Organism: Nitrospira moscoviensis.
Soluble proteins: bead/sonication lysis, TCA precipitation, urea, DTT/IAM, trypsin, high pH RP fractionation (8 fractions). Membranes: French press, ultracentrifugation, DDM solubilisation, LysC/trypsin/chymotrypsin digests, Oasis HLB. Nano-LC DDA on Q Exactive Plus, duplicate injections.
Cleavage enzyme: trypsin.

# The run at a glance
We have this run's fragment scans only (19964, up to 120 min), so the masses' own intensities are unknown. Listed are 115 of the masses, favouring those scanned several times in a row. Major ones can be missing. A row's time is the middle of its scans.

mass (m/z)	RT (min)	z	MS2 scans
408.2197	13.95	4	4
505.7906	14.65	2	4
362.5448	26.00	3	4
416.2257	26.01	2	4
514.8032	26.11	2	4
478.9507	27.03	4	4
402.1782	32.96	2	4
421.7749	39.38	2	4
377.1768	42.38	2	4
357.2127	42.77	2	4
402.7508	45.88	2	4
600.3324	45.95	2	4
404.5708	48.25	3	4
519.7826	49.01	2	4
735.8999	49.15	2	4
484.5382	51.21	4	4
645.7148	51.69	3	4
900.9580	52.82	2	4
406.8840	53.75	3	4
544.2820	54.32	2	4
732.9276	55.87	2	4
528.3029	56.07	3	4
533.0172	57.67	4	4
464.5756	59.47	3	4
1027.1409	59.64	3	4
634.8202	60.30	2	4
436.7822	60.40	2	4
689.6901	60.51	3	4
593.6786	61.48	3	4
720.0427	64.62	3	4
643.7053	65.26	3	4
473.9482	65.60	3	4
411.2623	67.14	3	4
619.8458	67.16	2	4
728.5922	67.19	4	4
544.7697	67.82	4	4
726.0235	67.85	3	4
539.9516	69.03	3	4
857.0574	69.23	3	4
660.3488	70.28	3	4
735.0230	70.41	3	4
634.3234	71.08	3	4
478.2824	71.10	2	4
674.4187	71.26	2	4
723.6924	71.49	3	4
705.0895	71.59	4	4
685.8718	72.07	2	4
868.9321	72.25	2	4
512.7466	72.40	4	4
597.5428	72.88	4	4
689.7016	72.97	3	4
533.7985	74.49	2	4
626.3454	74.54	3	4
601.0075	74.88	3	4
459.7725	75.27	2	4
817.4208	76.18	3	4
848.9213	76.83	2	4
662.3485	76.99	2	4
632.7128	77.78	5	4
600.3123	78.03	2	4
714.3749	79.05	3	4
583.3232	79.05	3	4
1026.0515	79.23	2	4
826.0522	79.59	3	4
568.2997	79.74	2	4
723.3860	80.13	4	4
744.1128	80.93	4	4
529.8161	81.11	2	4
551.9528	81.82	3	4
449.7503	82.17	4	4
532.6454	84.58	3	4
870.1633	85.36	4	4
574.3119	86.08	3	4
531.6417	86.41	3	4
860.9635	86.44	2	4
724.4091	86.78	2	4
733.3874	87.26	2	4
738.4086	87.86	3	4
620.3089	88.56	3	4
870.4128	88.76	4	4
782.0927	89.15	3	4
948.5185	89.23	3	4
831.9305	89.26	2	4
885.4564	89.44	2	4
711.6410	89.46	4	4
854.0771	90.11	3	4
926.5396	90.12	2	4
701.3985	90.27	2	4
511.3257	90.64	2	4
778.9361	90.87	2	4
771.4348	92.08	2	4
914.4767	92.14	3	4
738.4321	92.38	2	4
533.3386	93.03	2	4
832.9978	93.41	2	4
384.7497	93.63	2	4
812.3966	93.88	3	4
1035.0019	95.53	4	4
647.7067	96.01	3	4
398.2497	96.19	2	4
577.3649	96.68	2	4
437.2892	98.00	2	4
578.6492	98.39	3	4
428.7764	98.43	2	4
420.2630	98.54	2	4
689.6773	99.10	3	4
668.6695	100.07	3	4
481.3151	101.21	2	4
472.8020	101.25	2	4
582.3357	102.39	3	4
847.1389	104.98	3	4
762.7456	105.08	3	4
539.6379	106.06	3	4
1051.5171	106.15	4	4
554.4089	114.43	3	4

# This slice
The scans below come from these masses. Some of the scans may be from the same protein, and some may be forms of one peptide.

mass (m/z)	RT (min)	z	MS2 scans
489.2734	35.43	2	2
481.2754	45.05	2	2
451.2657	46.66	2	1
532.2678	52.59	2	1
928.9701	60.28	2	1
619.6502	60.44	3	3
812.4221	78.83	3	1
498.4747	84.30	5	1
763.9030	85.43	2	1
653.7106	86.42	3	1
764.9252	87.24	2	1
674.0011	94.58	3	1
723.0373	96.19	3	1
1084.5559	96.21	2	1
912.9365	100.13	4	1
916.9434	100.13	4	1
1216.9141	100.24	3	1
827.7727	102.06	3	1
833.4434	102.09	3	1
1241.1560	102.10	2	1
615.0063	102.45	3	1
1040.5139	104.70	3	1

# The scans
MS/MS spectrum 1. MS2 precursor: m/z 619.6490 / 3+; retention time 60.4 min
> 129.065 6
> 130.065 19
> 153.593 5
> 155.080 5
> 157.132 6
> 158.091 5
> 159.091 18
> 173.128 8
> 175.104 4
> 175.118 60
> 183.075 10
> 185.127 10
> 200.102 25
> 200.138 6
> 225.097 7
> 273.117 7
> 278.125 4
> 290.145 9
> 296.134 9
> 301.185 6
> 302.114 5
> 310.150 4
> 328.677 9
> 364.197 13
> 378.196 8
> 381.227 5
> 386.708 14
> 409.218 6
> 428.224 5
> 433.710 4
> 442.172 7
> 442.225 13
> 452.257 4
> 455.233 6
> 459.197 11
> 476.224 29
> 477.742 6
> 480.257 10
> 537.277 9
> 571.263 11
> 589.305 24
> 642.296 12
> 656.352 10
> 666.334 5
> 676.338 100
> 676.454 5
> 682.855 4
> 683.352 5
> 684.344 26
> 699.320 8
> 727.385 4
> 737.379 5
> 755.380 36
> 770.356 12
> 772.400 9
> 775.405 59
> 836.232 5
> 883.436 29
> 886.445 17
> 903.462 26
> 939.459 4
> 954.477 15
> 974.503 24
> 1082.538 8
Putative peptide: LASHAGFAQAQVSLWDR
Confidence in the match: 0.99
Matched peaks: 129.065 internal AG | 157.132 a2 | 158.091 y1-NH3 | 159.091 Imm-W | 175.118 y1 | 185.127 b2 | 200.102 internal AQ | 225.097 internal SH | 273.117 y2-NH3 | 278.125 internal ASH-H2O | 290.145 y2 | 296.134 internal ASH | 302.114 internal WD | 378.196 b8(2+) | 381.227 a4 | 409.218 b4 | 433.710 b9-NH3(2+) | 442.225 b9(2+) | 452.257 a5 | 459.197 y3-NH3 | 476.224 y3 | 477.742 b10(2+) | 480.257 b5 | 537.277 b6 | 589.305 y4 | 656.352 a7 | 666.334 b7-H2O | 676.338 y5 | 682.855 b14-NH3(2+) | 683.352 b14-NH3(2+) isotope | 684.344 b7 | 727.385 a8 | 737.379 b8-H2O | 755.380 b8 | 775.405 y6 | 883.436 b9 | 886.445 y7-NH3 | 903.462 y7 | 954.477 b10 | 974.503 y8 | 1082.538 b11

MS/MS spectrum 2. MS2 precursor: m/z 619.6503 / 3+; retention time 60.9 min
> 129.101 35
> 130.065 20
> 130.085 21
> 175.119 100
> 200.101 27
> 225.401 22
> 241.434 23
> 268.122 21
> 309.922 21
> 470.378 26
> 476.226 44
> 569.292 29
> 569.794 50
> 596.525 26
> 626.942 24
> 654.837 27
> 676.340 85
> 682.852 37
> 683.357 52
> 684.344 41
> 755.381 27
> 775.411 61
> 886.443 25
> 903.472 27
Same precursor as scan 1 and at about the same time. Shared peaks include scan 1's b7, b8, y1, y3, y5, y6 and y7.
Putative peptide: LASHAGFAQAQVSLWDR
Confidence in the match: 0.90
Matched peaks: 175.119 y1 | 200.101 internal AQ | 476.226 y3 | 676.340 y5 | 682.852 b14-NH3(2+) | 683.357 b14-NH3(2+) isotope | 684.344 b7 | 755.381 b8 | 775.411 y6 | 886.443 y7-NH3 | 903.472 y7

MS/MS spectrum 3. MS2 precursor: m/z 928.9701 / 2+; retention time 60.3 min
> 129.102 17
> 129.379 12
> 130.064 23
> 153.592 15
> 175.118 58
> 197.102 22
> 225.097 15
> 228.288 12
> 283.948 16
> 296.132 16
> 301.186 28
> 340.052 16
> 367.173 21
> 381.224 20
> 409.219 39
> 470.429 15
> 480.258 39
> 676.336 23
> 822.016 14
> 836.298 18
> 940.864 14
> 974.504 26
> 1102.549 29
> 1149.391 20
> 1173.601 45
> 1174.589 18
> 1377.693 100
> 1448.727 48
The same neutral mass as scan 1, at another charge and at about the same time. The peaks in common include scan 1's b4, b5, y1, y5 and y8.
Putative peptide: LASHAGFAQAQVSLWDR
Confidence in the match: 0.90
Matched peaks: 175.118 y1 | 197.102 internal SH-CO | 225.097 internal SH | 367.173 internal ASHA | 381.224 a4 | 409.219 b4 | 480.258 b5 | 676.336 y5 | 974.504 y8 | 1102.549 y9 | 1173.601 y10 | 1377.693 y12 | 1448.727 y13

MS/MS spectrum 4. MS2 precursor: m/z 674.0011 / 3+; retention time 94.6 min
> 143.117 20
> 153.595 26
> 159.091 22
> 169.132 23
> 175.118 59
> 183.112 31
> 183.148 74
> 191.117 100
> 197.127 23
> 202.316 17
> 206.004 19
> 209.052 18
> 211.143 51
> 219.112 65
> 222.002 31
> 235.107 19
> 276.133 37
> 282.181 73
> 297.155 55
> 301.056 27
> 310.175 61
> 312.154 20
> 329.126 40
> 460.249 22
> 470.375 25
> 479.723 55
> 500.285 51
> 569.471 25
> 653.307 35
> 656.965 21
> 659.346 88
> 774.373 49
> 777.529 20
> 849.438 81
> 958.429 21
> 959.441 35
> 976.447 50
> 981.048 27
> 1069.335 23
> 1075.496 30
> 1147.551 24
Putative peptide: no reliable match

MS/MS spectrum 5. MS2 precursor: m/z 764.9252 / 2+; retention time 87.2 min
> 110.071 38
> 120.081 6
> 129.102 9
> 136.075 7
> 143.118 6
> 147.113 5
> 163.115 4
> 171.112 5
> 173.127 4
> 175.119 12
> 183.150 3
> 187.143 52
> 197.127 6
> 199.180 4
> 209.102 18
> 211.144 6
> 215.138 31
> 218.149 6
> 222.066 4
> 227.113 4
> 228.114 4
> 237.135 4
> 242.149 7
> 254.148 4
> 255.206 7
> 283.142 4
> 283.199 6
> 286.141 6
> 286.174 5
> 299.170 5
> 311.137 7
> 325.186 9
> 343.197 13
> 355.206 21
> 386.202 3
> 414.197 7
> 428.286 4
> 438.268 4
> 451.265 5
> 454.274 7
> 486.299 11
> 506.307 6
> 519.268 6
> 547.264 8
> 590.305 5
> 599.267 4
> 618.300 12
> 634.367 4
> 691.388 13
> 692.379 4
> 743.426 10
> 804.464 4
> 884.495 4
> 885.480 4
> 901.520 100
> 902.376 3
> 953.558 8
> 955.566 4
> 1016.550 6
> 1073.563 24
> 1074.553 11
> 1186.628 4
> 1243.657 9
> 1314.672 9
Putative peptide: TLAGLGDPLGQAFLR
Confidence in the match: 0.99
Matched peaks: 120.081 Imm-F | 143.118 internal GL-CO | 171.112 internal GL | 175.119 y1 | 183.150 internal PL-CO | 187.143 a2 | 197.127 b2-H2O | 211.144 internal PL | 215.138 b2 | 242.149 internal LAG | 286.141 internal LGD | 286.174 b3 | 299.170 internal LGQ | 325.186 b4-H2O | 343.197 b4 | 438.268 b5-H2O | 451.265 y8(2+) | 506.307 y4 | 634.367 y5 | 691.388 y6 | 804.464 y7 | 884.495 y8-NH3 | 901.520 y8 | 1016.550 y9 | 1073.563 y10

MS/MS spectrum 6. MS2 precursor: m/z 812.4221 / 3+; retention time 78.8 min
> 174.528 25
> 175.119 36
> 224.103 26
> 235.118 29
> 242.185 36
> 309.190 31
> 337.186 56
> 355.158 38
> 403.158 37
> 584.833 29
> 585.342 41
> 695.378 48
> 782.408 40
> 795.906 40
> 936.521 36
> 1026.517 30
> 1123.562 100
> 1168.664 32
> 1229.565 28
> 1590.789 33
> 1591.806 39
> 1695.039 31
Putative peptide: IKTWDVTPEQLPHALQELC[Carbamidomethyl]R isolated at M+1
Confidence in the match: 0.90
Matched peaks: 175.119 y1 | 242.185 b2 | 355.158 internal PEQ | 403.158 internal TWD | 795.906 y13(2+) | 1026.517 y8 | 1123.562 y9 | 1590.789 y13

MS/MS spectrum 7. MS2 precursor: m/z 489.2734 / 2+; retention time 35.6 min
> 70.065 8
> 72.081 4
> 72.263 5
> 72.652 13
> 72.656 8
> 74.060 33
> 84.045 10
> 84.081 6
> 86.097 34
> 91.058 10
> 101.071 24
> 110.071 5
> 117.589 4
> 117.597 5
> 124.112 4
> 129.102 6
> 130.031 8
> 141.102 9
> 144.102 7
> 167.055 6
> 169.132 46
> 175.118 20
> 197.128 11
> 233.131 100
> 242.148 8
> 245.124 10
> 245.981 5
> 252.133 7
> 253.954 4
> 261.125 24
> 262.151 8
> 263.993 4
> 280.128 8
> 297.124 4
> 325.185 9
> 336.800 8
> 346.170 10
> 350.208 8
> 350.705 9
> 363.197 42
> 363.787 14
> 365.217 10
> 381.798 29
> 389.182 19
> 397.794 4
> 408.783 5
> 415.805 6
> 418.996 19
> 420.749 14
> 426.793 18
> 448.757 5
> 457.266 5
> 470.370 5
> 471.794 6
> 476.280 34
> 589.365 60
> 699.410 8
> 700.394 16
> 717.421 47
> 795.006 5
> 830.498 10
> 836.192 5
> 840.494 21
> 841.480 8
Putative peptide: M[Oxidation]LQLITSR
Confidence in the match: 0.99
Matched peaks: 74.060 Imm-T | 84.045 Imm-Q-NH3 | 86.097 Imm-L/I | 101.071 Imm-Q | 175.118 y1 | 197.128 b2-CH4SO | 233.131 a2 | 242.148 internal LQ | 245.124 y2-NH3 | 261.125 b2 | 262.151 y2 | 325.185 b3-CH4SO | 346.170 y3-NH3 | 350.208 y6-H2O(2+) | 350.705 y6-NH3(2+) | 363.197 y3 | 389.182 b3 | 476.280 y4 | 589.365 y5 | 699.410 y6-H2O | 700.394 y6-NH3 | 717.421 y6 | 830.498 y7

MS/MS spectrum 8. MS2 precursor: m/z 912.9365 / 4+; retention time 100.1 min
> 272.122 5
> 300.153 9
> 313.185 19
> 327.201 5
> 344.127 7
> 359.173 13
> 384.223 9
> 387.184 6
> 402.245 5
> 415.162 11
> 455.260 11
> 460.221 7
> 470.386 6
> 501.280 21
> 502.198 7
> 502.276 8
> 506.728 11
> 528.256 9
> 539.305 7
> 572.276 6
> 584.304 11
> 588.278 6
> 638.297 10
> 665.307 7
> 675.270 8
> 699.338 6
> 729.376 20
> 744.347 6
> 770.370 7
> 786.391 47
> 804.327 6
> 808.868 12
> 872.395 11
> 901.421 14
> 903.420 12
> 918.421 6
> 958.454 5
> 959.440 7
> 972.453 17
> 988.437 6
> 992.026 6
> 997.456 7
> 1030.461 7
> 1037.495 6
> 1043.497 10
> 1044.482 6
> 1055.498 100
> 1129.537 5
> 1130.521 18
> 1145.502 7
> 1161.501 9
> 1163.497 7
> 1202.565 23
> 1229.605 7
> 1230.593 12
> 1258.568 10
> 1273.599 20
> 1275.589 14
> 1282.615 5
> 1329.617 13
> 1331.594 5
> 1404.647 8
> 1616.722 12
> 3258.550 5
Putative peptide: ALQAAEC[Carbamidomethyl]GASAIDAIVLSTTSPDMAFPSTAC[Carbamidomethyl]HVQR isolated at M+2
Confidence in the match: 0.99
Matched peaks: 272.122 internal AAE | 300.153 internal AID | 313.185 b3 | 344.127 internal PDM | 384.223 b4 | 387.184 internal SAID | 402.245 y3 | 415.162 internal PDMA | 455.260 b5 | 528.256 y9(2+) | 539.305 y4 | 584.304 b6 | 699.338 y5 | 744.347 b7 | 770.370 y6 | 808.868 y14(2+) | 872.395 b9 | 958.454 y8 | 959.440 b10 | 988.437 y18-NH3(2+) | 1030.461 b11 | 1037.495 y9-H2O | 1044.482 y19-H2O(2+) | 1055.498 y9 | 1202.565 y10 | 1258.568 b13 | 1273.599 y11 | 1329.617 b14 | 1404.647 y12 | 1616.722 y14

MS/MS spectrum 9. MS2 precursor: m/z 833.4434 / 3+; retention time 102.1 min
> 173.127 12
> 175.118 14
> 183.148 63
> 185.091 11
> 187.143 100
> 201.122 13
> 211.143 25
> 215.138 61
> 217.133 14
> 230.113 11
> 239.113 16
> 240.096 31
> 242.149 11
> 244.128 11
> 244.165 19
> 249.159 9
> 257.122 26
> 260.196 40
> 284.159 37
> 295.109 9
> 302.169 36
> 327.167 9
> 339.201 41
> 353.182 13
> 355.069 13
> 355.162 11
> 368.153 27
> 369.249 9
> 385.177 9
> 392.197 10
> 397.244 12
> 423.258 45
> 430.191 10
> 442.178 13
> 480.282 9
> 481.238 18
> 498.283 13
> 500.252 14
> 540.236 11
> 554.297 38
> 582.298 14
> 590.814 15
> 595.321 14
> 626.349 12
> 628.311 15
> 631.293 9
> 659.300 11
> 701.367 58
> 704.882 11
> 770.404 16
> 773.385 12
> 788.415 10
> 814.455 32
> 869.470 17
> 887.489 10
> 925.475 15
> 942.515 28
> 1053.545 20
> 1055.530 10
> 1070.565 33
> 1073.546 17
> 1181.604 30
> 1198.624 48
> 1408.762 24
Putative peptide: TLSLTQSGVADP[Oxidation]IQQQIFMYLK isolated at M+1
Confidence in the match: 0.85
Matched peaks: 173.127 internal LS-CO | 187.143 a2 | 201.122 internal LS | 215.138 b2 | 230.113 internal TQ | 242.149 internal IQ | 244.128 internal SGV | 257.122 internal QQ | 260.196 y2 | 284.159 b3-H2O | 295.109 internal MY | 302.169 b3 | 392.197 internal IFM | 397.244 b4-H2O | 423.258 y3 | 442.178 internal FMY | 498.283 b5-H2O | 554.297 y4 | 626.349 b6-H2O | 701.367 y5 | 770.404 y12(2+) | 788.415 b8 | 814.455 y6 | 869.470 b9-H2O | 887.489 b9 | 925.475 y7-NH3 | 942.515 y7 | 1053.545 y8-NH3 | 1055.530 b11-H2O | 1070.565 y8 | 1073.546 b11 | 1181.604 y9-NH3 | 1198.624 y9

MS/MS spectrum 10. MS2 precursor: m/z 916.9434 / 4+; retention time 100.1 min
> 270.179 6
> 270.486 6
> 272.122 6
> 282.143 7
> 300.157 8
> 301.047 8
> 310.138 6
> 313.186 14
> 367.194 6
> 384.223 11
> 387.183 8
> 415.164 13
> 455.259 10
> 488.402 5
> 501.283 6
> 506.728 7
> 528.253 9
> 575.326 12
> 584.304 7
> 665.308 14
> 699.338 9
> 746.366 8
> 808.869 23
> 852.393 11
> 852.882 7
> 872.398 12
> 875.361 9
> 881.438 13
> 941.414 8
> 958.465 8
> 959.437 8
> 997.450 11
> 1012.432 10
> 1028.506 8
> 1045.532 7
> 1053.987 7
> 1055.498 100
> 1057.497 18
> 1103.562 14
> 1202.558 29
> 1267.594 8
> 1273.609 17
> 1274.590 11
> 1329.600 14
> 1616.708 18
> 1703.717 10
Putative peptide: ALQAAEC[Carbamidomethyl]GASAIDAIVLSTTSPDM[Oxidation]AFPSTAC[Carbamidomethyl]HVQR isolated at M+2
Confidence in the match: 0.90
Matched peaks: 272.122 internal AAE | 300.157 internal AID | 313.186 b3 | 367.194 b4-NH3 | 384.223 b4 | 387.183 internal SAID | 455.259 b5 | 528.253 y9(2+) | 584.304 b6 | 699.338 y5 | 872.398 b9 | 941.414 b10-H2O | 958.465 y8 | 959.437 b10 | 1012.432 b11-H2O | 1055.498 y9 | 1202.558 y10 | 1273.609 y11 | 1329.600 b14

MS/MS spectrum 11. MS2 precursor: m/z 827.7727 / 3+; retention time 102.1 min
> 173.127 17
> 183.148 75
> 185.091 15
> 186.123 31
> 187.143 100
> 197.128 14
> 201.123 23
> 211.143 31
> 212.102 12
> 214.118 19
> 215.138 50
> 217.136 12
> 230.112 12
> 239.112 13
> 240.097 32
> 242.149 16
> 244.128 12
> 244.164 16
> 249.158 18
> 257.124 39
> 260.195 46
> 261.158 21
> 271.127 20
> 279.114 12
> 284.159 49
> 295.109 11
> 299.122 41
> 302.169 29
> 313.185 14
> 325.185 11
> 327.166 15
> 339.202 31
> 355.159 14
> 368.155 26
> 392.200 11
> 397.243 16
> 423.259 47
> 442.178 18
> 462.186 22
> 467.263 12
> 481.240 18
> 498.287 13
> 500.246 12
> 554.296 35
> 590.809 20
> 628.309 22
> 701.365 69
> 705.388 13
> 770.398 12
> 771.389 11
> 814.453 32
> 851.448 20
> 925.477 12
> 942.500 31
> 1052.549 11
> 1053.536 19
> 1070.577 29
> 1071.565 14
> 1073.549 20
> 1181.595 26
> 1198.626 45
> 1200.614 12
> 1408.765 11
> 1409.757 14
Putative peptide: TLSLTQSGVADPIQQQIFMYLK
Confidence in the match: 0.99
Matched peaks: 173.127 internal LS-CO | 183.148 internal PI-CO | 187.143 a2 | 197.128 b2-H2O | 201.123 internal LS | 211.143 internal PI | 212.102 internal TQ-H2O | 215.138 b2 | 230.112 internal TQ | 242.149 internal IQ | 244.128 internal SGV | 257.124 internal QQ | 260.195 y2 | 261.158 internal IF | 279.114 internal FM | 284.159 b3-H2O | 295.109 internal MY | 302.169 b3 | 339.202 internal PIQ | 392.200 internal IFM | 397.243 b4-H2O | 423.259 y3 | 442.178 internal FMY | 467.263 internal PIQQ | 498.287 b5-H2O | 554.296 y4 | 701.365 y5 | 770.398 b8-H2O | 771.389 b8-NH3 | 814.453 y6 | 925.477 y7-NH3 | 942.500 y7 | 1053.536 y8-NH3 | 1070.577 y8 | 1073.549 b11 | 1181.595 y9-NH3 | 1198.626 y9 | 1408.765 y11 | 1409.757 y11 isotope

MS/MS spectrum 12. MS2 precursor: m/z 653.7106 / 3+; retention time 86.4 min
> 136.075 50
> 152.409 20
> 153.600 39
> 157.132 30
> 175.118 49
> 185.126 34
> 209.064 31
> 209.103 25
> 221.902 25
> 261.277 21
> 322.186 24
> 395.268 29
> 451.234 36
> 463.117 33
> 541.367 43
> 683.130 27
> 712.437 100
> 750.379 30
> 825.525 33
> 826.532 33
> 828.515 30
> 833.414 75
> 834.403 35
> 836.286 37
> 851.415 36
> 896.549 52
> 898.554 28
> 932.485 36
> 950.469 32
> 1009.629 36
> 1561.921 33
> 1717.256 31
Putative peptide: AHLEIGETVIAIGNPLALK
Confidence in the match: 0.99
Matched peaks: 157.132 internal IA-CO | 185.126 internal IA | 209.103 b2 | 322.186 b3 | 451.234 b4 | 541.367 y5 | 712.437 y7 | 750.379 b7 | 825.525 y8 | 826.532 y8 isotope | 833.414 b8-H2O | 851.415 b8 | 896.549 y9 | 932.485 b9-H2O | 1009.629 y10

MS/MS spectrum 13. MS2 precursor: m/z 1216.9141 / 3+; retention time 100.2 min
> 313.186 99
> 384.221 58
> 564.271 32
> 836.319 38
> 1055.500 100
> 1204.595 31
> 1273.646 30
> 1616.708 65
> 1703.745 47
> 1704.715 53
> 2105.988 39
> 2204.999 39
Putative peptide: ALQAAEC[Carbamidomethyl]GASAIDAIVLSTTSPDMAFPSTAC[Carbamidomethyl]HVQR isolated at M+2
Confidence in the match: 0.60
Matched peaks: 313.186 b3 | 384.221 b4 | 1055.500 y9 | 1616.708 y14 | 1703.745 y15 | 2105.988 y19 | 2204.999 y20

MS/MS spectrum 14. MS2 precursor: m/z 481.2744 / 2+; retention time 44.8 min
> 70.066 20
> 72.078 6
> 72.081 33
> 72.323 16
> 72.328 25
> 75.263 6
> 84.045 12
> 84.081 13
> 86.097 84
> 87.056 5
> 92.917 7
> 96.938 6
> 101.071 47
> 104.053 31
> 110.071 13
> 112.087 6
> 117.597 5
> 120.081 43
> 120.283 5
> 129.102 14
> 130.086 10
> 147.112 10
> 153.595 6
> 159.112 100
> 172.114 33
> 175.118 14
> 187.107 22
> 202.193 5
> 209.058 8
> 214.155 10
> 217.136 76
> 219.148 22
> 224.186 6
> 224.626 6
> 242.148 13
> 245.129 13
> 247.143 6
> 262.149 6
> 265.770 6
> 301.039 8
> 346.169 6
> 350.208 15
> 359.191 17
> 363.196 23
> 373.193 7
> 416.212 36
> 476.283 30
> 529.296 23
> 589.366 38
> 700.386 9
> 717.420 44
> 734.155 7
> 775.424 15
Against scan 7, this peptide measures about 16.00 Da lighter. Shared peaks include that scan's y1, y2, y3, y4, y5 and y6. Moved by the same mass: that scan's b2 to 245.129, b3 to 373.193.
Putative peptide: MLQLITSR
Confidence in the match: 0.90
Matched peaks: 84.045 Imm-Q-NH3 | 86.097 Imm-L/I | 101.071 Imm-Q | 104.053 Imm-M | 112.087 Imm-R-NH3 | 175.118 y1 | 217.136 a2 | 245.129 b2 | 262.149 y2 | 346.169 y3-NH3 | 350.208 y6-H2O(2+) | 363.196 y3 | 373.193 b3 | 476.283 y4 | 589.366 y5 | 700.386 y6-NH3 | 717.420 y6

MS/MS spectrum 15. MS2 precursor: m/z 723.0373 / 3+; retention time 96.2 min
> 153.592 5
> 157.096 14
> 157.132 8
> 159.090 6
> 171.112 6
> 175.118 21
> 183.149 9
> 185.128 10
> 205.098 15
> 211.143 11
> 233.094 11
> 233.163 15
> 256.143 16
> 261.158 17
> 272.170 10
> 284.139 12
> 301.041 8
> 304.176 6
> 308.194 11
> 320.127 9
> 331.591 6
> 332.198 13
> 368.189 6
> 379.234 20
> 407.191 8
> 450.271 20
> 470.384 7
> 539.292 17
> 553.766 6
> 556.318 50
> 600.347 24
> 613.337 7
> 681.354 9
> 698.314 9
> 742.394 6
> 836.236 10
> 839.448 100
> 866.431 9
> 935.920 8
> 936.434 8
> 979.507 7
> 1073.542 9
Putative peptide: TMSPDALPPLAAYPWPGNIR
Confidence in the match: 0.90
Matched peaks: 157.132 internal AL-CO | 159.090 Imm-W | 175.118 y1 | 183.149 internal LP-CO | 185.128 internal AL | 205.098 a2 | 211.143 internal LP | 233.094 b2 | 256.143 internal PW-CO | 284.139 internal PW | 308.194 internal LPP | 320.127 b3 | 379.234 internal ALPP | 450.271 internal PPLAA | 539.292 y5-NH3 | 556.318 y5 | 698.314 b7-H2O | 742.394 y6 | 839.448 y7 | 1073.542 y9

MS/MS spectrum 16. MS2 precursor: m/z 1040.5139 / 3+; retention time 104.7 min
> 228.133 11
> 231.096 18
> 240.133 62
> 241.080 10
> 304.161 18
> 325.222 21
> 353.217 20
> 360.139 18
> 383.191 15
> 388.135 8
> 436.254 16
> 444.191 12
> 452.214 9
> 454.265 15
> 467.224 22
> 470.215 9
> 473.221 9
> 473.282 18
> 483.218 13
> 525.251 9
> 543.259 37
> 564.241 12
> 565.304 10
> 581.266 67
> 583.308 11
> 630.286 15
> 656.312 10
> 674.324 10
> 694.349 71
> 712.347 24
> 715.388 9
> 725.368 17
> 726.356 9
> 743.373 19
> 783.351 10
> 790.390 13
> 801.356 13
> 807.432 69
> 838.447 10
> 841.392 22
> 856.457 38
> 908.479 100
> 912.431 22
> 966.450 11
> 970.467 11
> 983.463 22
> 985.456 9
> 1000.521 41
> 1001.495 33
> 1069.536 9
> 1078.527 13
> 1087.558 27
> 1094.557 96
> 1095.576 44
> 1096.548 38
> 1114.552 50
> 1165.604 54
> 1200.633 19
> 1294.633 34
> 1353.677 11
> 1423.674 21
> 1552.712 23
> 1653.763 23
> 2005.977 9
Putative peptide: NGSPGTGMVSLIPAAITEEEAWTIINYER
Confidence in the match: 0.99
Matched peaks: 228.133 internal IN | 231.096 internal TE | 240.133 internal PAA | 304.161 y2 | 353.217 internal IPAA | 360.139 internal TEE | 388.135 internal EEE | 444.191 internal PGTGM | 454.265 internal PAAIT | 467.224 y3 | 473.221 internal ITEE | 543.259 internal PGTGMV | 564.241 y4-NH3 | 581.266 y4 | 583.308 y9(2+) | 694.349 y5 | 712.347 y11(2+) | 783.351 b9-H2O | 801.356 b9 | 807.432 y6 | 908.479 y7 | 983.463 b11-H2O | 1094.557 y8 | 1096.548 b12-H2O | 1114.552 b12 | 1165.604 y9 | 1200.633 y21-H2O(2+) | 1294.633 y10 | 1353.677 b15 | 1423.674 y11 | 1552.712 y12 | 1653.763 y13 | 2005.977 y17

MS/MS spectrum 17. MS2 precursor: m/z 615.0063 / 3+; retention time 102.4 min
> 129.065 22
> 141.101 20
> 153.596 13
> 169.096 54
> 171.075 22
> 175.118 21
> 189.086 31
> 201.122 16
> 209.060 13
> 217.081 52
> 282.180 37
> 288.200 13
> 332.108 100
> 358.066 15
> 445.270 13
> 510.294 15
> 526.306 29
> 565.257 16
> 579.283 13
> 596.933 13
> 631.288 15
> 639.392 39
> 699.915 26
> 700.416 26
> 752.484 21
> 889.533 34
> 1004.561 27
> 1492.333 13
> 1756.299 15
Putative peptide: TDDLPALIDHILHTLR
Confidence in the match: 0.99
Matched peaks: 141.101 internal PA-CO | 169.096 internal PA | 175.118 y1 | 189.086 a2 | 217.081 b2 | 282.180 internal LPA | 288.200 y2 | 332.108 b3 | 445.270 y7(2+) | 510.294 internal PALID | 526.306 y4 | 639.392 y5 | 699.915 y12(2+) | 700.416 y12(2+) isotope | 752.484 y6 | 889.533 y7 | 1004.561 y8

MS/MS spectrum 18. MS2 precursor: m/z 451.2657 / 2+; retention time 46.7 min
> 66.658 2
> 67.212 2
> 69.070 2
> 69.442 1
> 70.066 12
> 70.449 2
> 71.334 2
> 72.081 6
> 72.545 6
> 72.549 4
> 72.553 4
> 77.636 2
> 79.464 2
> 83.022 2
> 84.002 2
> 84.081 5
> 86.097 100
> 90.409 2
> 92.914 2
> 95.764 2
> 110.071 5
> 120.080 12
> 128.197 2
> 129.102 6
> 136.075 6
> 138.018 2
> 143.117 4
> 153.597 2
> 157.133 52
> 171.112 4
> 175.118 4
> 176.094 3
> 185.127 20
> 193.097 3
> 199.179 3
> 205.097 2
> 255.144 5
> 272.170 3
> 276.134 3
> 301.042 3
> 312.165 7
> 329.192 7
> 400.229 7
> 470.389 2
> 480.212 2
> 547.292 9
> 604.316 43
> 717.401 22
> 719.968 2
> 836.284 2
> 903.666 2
Putative peptide: ALIGFAGPR
Confidence in the match: 0.99
Matched peaks: 70.066 Imm-P | 86.097 Imm-L/I | 120.080 Imm-F | 143.117 internal IG-CO | 157.133 a2 | 171.112 internal IG | 175.118 y1 | 185.127 b2 | 205.097 internal GF | 255.144 y2-NH3 | 272.170 y2 | 276.134 internal GFA | 312.165 y3-NH3 | 329.192 y3 | 400.229 y4 | 547.292 y5 | 604.316 y6 | 717.401 y7

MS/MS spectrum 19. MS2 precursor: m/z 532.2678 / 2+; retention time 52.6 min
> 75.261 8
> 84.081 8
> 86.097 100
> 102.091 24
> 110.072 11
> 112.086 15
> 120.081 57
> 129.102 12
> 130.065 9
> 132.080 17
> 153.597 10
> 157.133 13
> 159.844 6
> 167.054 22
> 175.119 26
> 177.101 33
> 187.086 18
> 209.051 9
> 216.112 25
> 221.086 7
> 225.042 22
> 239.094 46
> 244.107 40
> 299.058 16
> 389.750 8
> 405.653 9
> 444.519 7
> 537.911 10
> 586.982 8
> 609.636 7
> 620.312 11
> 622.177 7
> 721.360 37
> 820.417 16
Putative peptide: GWVTSGFGPR
Confidence in the match: 0.90
Matched peaks: 112.086 Imm-R-NH3 | 120.081 Imm-F | 175.119 y1 | 216.112 a2 | 244.107 b2 | 620.312 y6 | 721.360 y7

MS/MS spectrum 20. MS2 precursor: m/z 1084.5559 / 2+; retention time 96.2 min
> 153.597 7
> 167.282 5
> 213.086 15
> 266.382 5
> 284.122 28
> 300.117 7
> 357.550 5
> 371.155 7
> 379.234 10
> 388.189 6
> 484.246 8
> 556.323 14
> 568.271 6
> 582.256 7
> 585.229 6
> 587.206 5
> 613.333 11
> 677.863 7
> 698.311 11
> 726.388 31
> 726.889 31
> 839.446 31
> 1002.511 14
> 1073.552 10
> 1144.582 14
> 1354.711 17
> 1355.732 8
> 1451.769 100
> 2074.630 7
Putative peptide: TMSPDALPPLAAYPWPGNIR isolated at M+1
Confidence in the match: 0.90
Matched peaks: 213.086 internal PD | 284.122 internal PDA | 300.117 internal SPD | 371.155 internal SPDA | 379.234 internal ALPP | 585.229 b6-H2O | 613.333 internal PPLAAY | 677.863 y12(2+) | 698.311 b7-H2O | 726.388 y13(2+) | 726.889 y13(2+) isotope | 839.446 y7 | 1002.511 y8 | 1073.552 y9 | 1144.582 y10 | 1354.711 y12 | 1451.769 y13

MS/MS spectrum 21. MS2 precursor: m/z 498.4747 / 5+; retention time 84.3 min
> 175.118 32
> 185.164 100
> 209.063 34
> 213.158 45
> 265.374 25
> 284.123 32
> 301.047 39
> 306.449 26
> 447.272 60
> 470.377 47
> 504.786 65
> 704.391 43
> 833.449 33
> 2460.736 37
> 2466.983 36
Putative peptide: LVLDPADVKEWAAADLLAHAGRR isolated at M+1
Confidence in the match: 0.60
Matched peaks: 175.118 y1 | 185.164 a2 | 213.158 b2 | 284.123 internal DPA | 447.272 y8(2+) | 504.786 y9(2+)

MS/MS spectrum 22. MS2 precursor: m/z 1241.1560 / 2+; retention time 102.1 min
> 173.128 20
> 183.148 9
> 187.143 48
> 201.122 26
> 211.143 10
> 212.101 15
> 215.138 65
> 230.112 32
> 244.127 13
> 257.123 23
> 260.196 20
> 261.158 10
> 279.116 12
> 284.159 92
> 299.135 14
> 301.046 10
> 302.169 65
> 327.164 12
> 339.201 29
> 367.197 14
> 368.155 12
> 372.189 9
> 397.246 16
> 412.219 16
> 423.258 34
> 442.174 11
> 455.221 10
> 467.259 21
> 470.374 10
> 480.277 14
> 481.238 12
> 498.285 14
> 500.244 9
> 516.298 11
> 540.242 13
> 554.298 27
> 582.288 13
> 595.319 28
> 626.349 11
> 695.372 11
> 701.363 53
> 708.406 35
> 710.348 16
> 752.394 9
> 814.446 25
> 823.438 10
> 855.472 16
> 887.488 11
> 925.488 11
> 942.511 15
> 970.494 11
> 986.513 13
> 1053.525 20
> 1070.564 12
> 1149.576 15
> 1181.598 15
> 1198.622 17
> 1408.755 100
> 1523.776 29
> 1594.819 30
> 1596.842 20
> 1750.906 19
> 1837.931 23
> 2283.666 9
Same neutral mass as scan 11, at another charge and at about the same time. Shared peaks include that scan's y3, y4, y5, y6, y7, y8, y9 and y11.
Putative peptide: TLSLTQSGVADPIQQQIFMYLK
Confidence in the match: 0.99
Matched peaks: 173.128 internal LS-CO | 183.148 internal PI-CO | 187.143 a2 | 201.122 internal LS | 211.143 internal PI | 212.101 internal TQ-H2O | 215.138 b2 | 230.112 internal TQ | 244.127 internal SGV | 257.123 internal QQ | 260.196 y2 | 261.158 internal IF | 279.116 internal FM | 284.159 b3-H2O | 302.169 b3 | 339.201 internal PIQ | 397.246 b4-H2O | 423.258 y3 | 442.174 internal FMY | 467.259 internal PIQQ | 498.285 b5-H2O | 516.298 b5 | 554.298 y4 | 595.319 internal PIQQQ | 626.349 b6-H2O | 701.363 y5 | 814.446 y6 | 887.488 b9 | 925.488 y7-NH3 | 942.511 y7 | 1053.525 y8-NH3 | 1070.564 y8 | 1181.598 y9-NH3 | 1198.622 y9 | 1408.755 y11 | 1523.776 y12 | 1594.819 y13 | 1750.906 y15 | 1837.931 y16

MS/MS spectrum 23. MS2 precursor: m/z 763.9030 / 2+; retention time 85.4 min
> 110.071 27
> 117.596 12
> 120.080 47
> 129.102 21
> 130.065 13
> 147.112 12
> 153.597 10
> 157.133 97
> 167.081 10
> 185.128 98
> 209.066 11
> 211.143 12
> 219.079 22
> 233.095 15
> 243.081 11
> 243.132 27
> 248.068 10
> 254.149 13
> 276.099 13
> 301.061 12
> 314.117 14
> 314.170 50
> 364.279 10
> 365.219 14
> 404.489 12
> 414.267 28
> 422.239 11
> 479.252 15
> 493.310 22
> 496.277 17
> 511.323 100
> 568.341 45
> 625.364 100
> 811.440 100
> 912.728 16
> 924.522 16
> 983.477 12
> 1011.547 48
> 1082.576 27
Putative peptide: ALEMASLWGGPPGLK
Confidence in the match: 0.99
Matched peaks: 129.102 y1-H2O | 147.112 y1 | 157.133 a2 | 185.128 b2 | 243.132 internal LE | 314.170 b3 | 414.267 y4 | 511.323 y5 | 568.341 y6 | 625.364 y7 | 811.440 y8 | 924.522 y9 | 1011.547 y10

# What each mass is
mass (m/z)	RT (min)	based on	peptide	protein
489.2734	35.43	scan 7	M[Oxidation]LQLITSR	Uncharacterized protein (A0A0K2GB78)
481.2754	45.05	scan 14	MLQLITSR	Uncharacterized protein (A0A0K2GB78)
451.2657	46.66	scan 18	ALIGFAGPR	accD
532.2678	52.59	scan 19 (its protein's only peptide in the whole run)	GWVTSGFGPR	M23ase beta-sheet core domain-containing protein (A0A0K2GIV0) (rests on one peptide)
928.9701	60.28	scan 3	LASHAGFAQAQVSLWDR	Putative Vitamin B12 transporter BtuB (A0A0K2GBC1)
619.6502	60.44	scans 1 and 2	LASHAGFAQAQVSLWDR	Putative Vitamin B12 transporter BtuB (A0A0K2GBC1)
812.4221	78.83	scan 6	IKTWDVTPEQLPHALQELC[Carbamidomethyl]R isolated at M+1	Csm6 6H domain-containing protein (A0A0K2GJ71)
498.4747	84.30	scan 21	LVLDPADVKEWAAADLLAHAGRR isolated at M+1 (uncertain)	Csm6 6H domain-containing protein (A0A0K2GJ71), if the peptide is right
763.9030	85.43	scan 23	ALEMASLWGGPPGLK	Csm6 6H domain-containing protein (A0A0K2GJ71)
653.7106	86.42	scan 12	AHLEIGETVIAIGNPLALK	Trypsin-like serine peptidase, S1C (A0A0K2G7G1)
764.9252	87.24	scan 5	TLAGLGDPLGQAFLR	Csm6 6H domain-containing protein (A0A0K2GJ71)
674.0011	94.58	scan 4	unassigned	-
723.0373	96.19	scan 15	TMSPDALPPLAAYPWPGNIR	zraR
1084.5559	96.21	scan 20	TMSPDALPPLAAYPWPGNIR isolated at M+1	zraR
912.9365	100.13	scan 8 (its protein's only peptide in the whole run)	ALQAAEC[Carbamidomethyl]GASAIDAIVLSTTSPDMAFPSTAC[Carbamidomethyl]HVQR isolated at M+2	fabH (rests on one peptide)
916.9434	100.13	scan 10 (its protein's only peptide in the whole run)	ALQAAEC[Carbamidomethyl]GASAIDAIVLSTTSPDM[Oxidation]AFPSTAC[Carbamidomethyl]HVQR isolated at M+2	fabH (rests on one peptide)
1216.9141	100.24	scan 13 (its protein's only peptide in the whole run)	ALQAAEC[Carbamidomethyl]GASAIDAIVLSTTSPDMAFPSTAC[Carbamidomethyl]HVQR isolated at M+2 (uncertain)	fabH, if the peptide is right (rests on one peptide)
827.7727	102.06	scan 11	TLSLTQSGVADPIQQQIFMYLK	Uncharacterized protein (A0A0K2GB78)
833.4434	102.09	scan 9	TLSLTQSGVADP[Oxidation]IQQQIFMYLK isolated at M+1	Uncharacterized protein (A0A0K2GB78)
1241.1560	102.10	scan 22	TLSLTQSGVADPIQQQIFMYLK	Uncharacterized protein (A0A0K2GB78)
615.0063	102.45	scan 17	TDDLPALIDHILHTLR	zraR
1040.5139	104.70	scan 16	NGSPGTGMVSLIPAAITEEEAWTIINYER	Putative Monoheme cytochrome c (A0A0K2GHH6)

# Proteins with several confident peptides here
- Scans 5, 6 and 23: 3 peptides of Csm6 6H domain-containing protein (NITMOv2_4618, A0A0K2GJ71). These scans cover residues 225-239, 309-328 and 349-363 of its 418 residues. Scan 21 may belong here too.
- Scans 7, 9, 11, 14 and 22: 2 peptides of Uncharacterized protein (NITMOv2_1415, A0A0K2GB78). These scans cover residues 11-18 and 31-52 of its 152 residues.
- Scans 15, 17 and 20: 2 peptides of Transcriptional regulatory protein ZraR (zraR, A0A0K2GBJ1). These scans cover residues 316-331 and 339-358 of its 445 residues.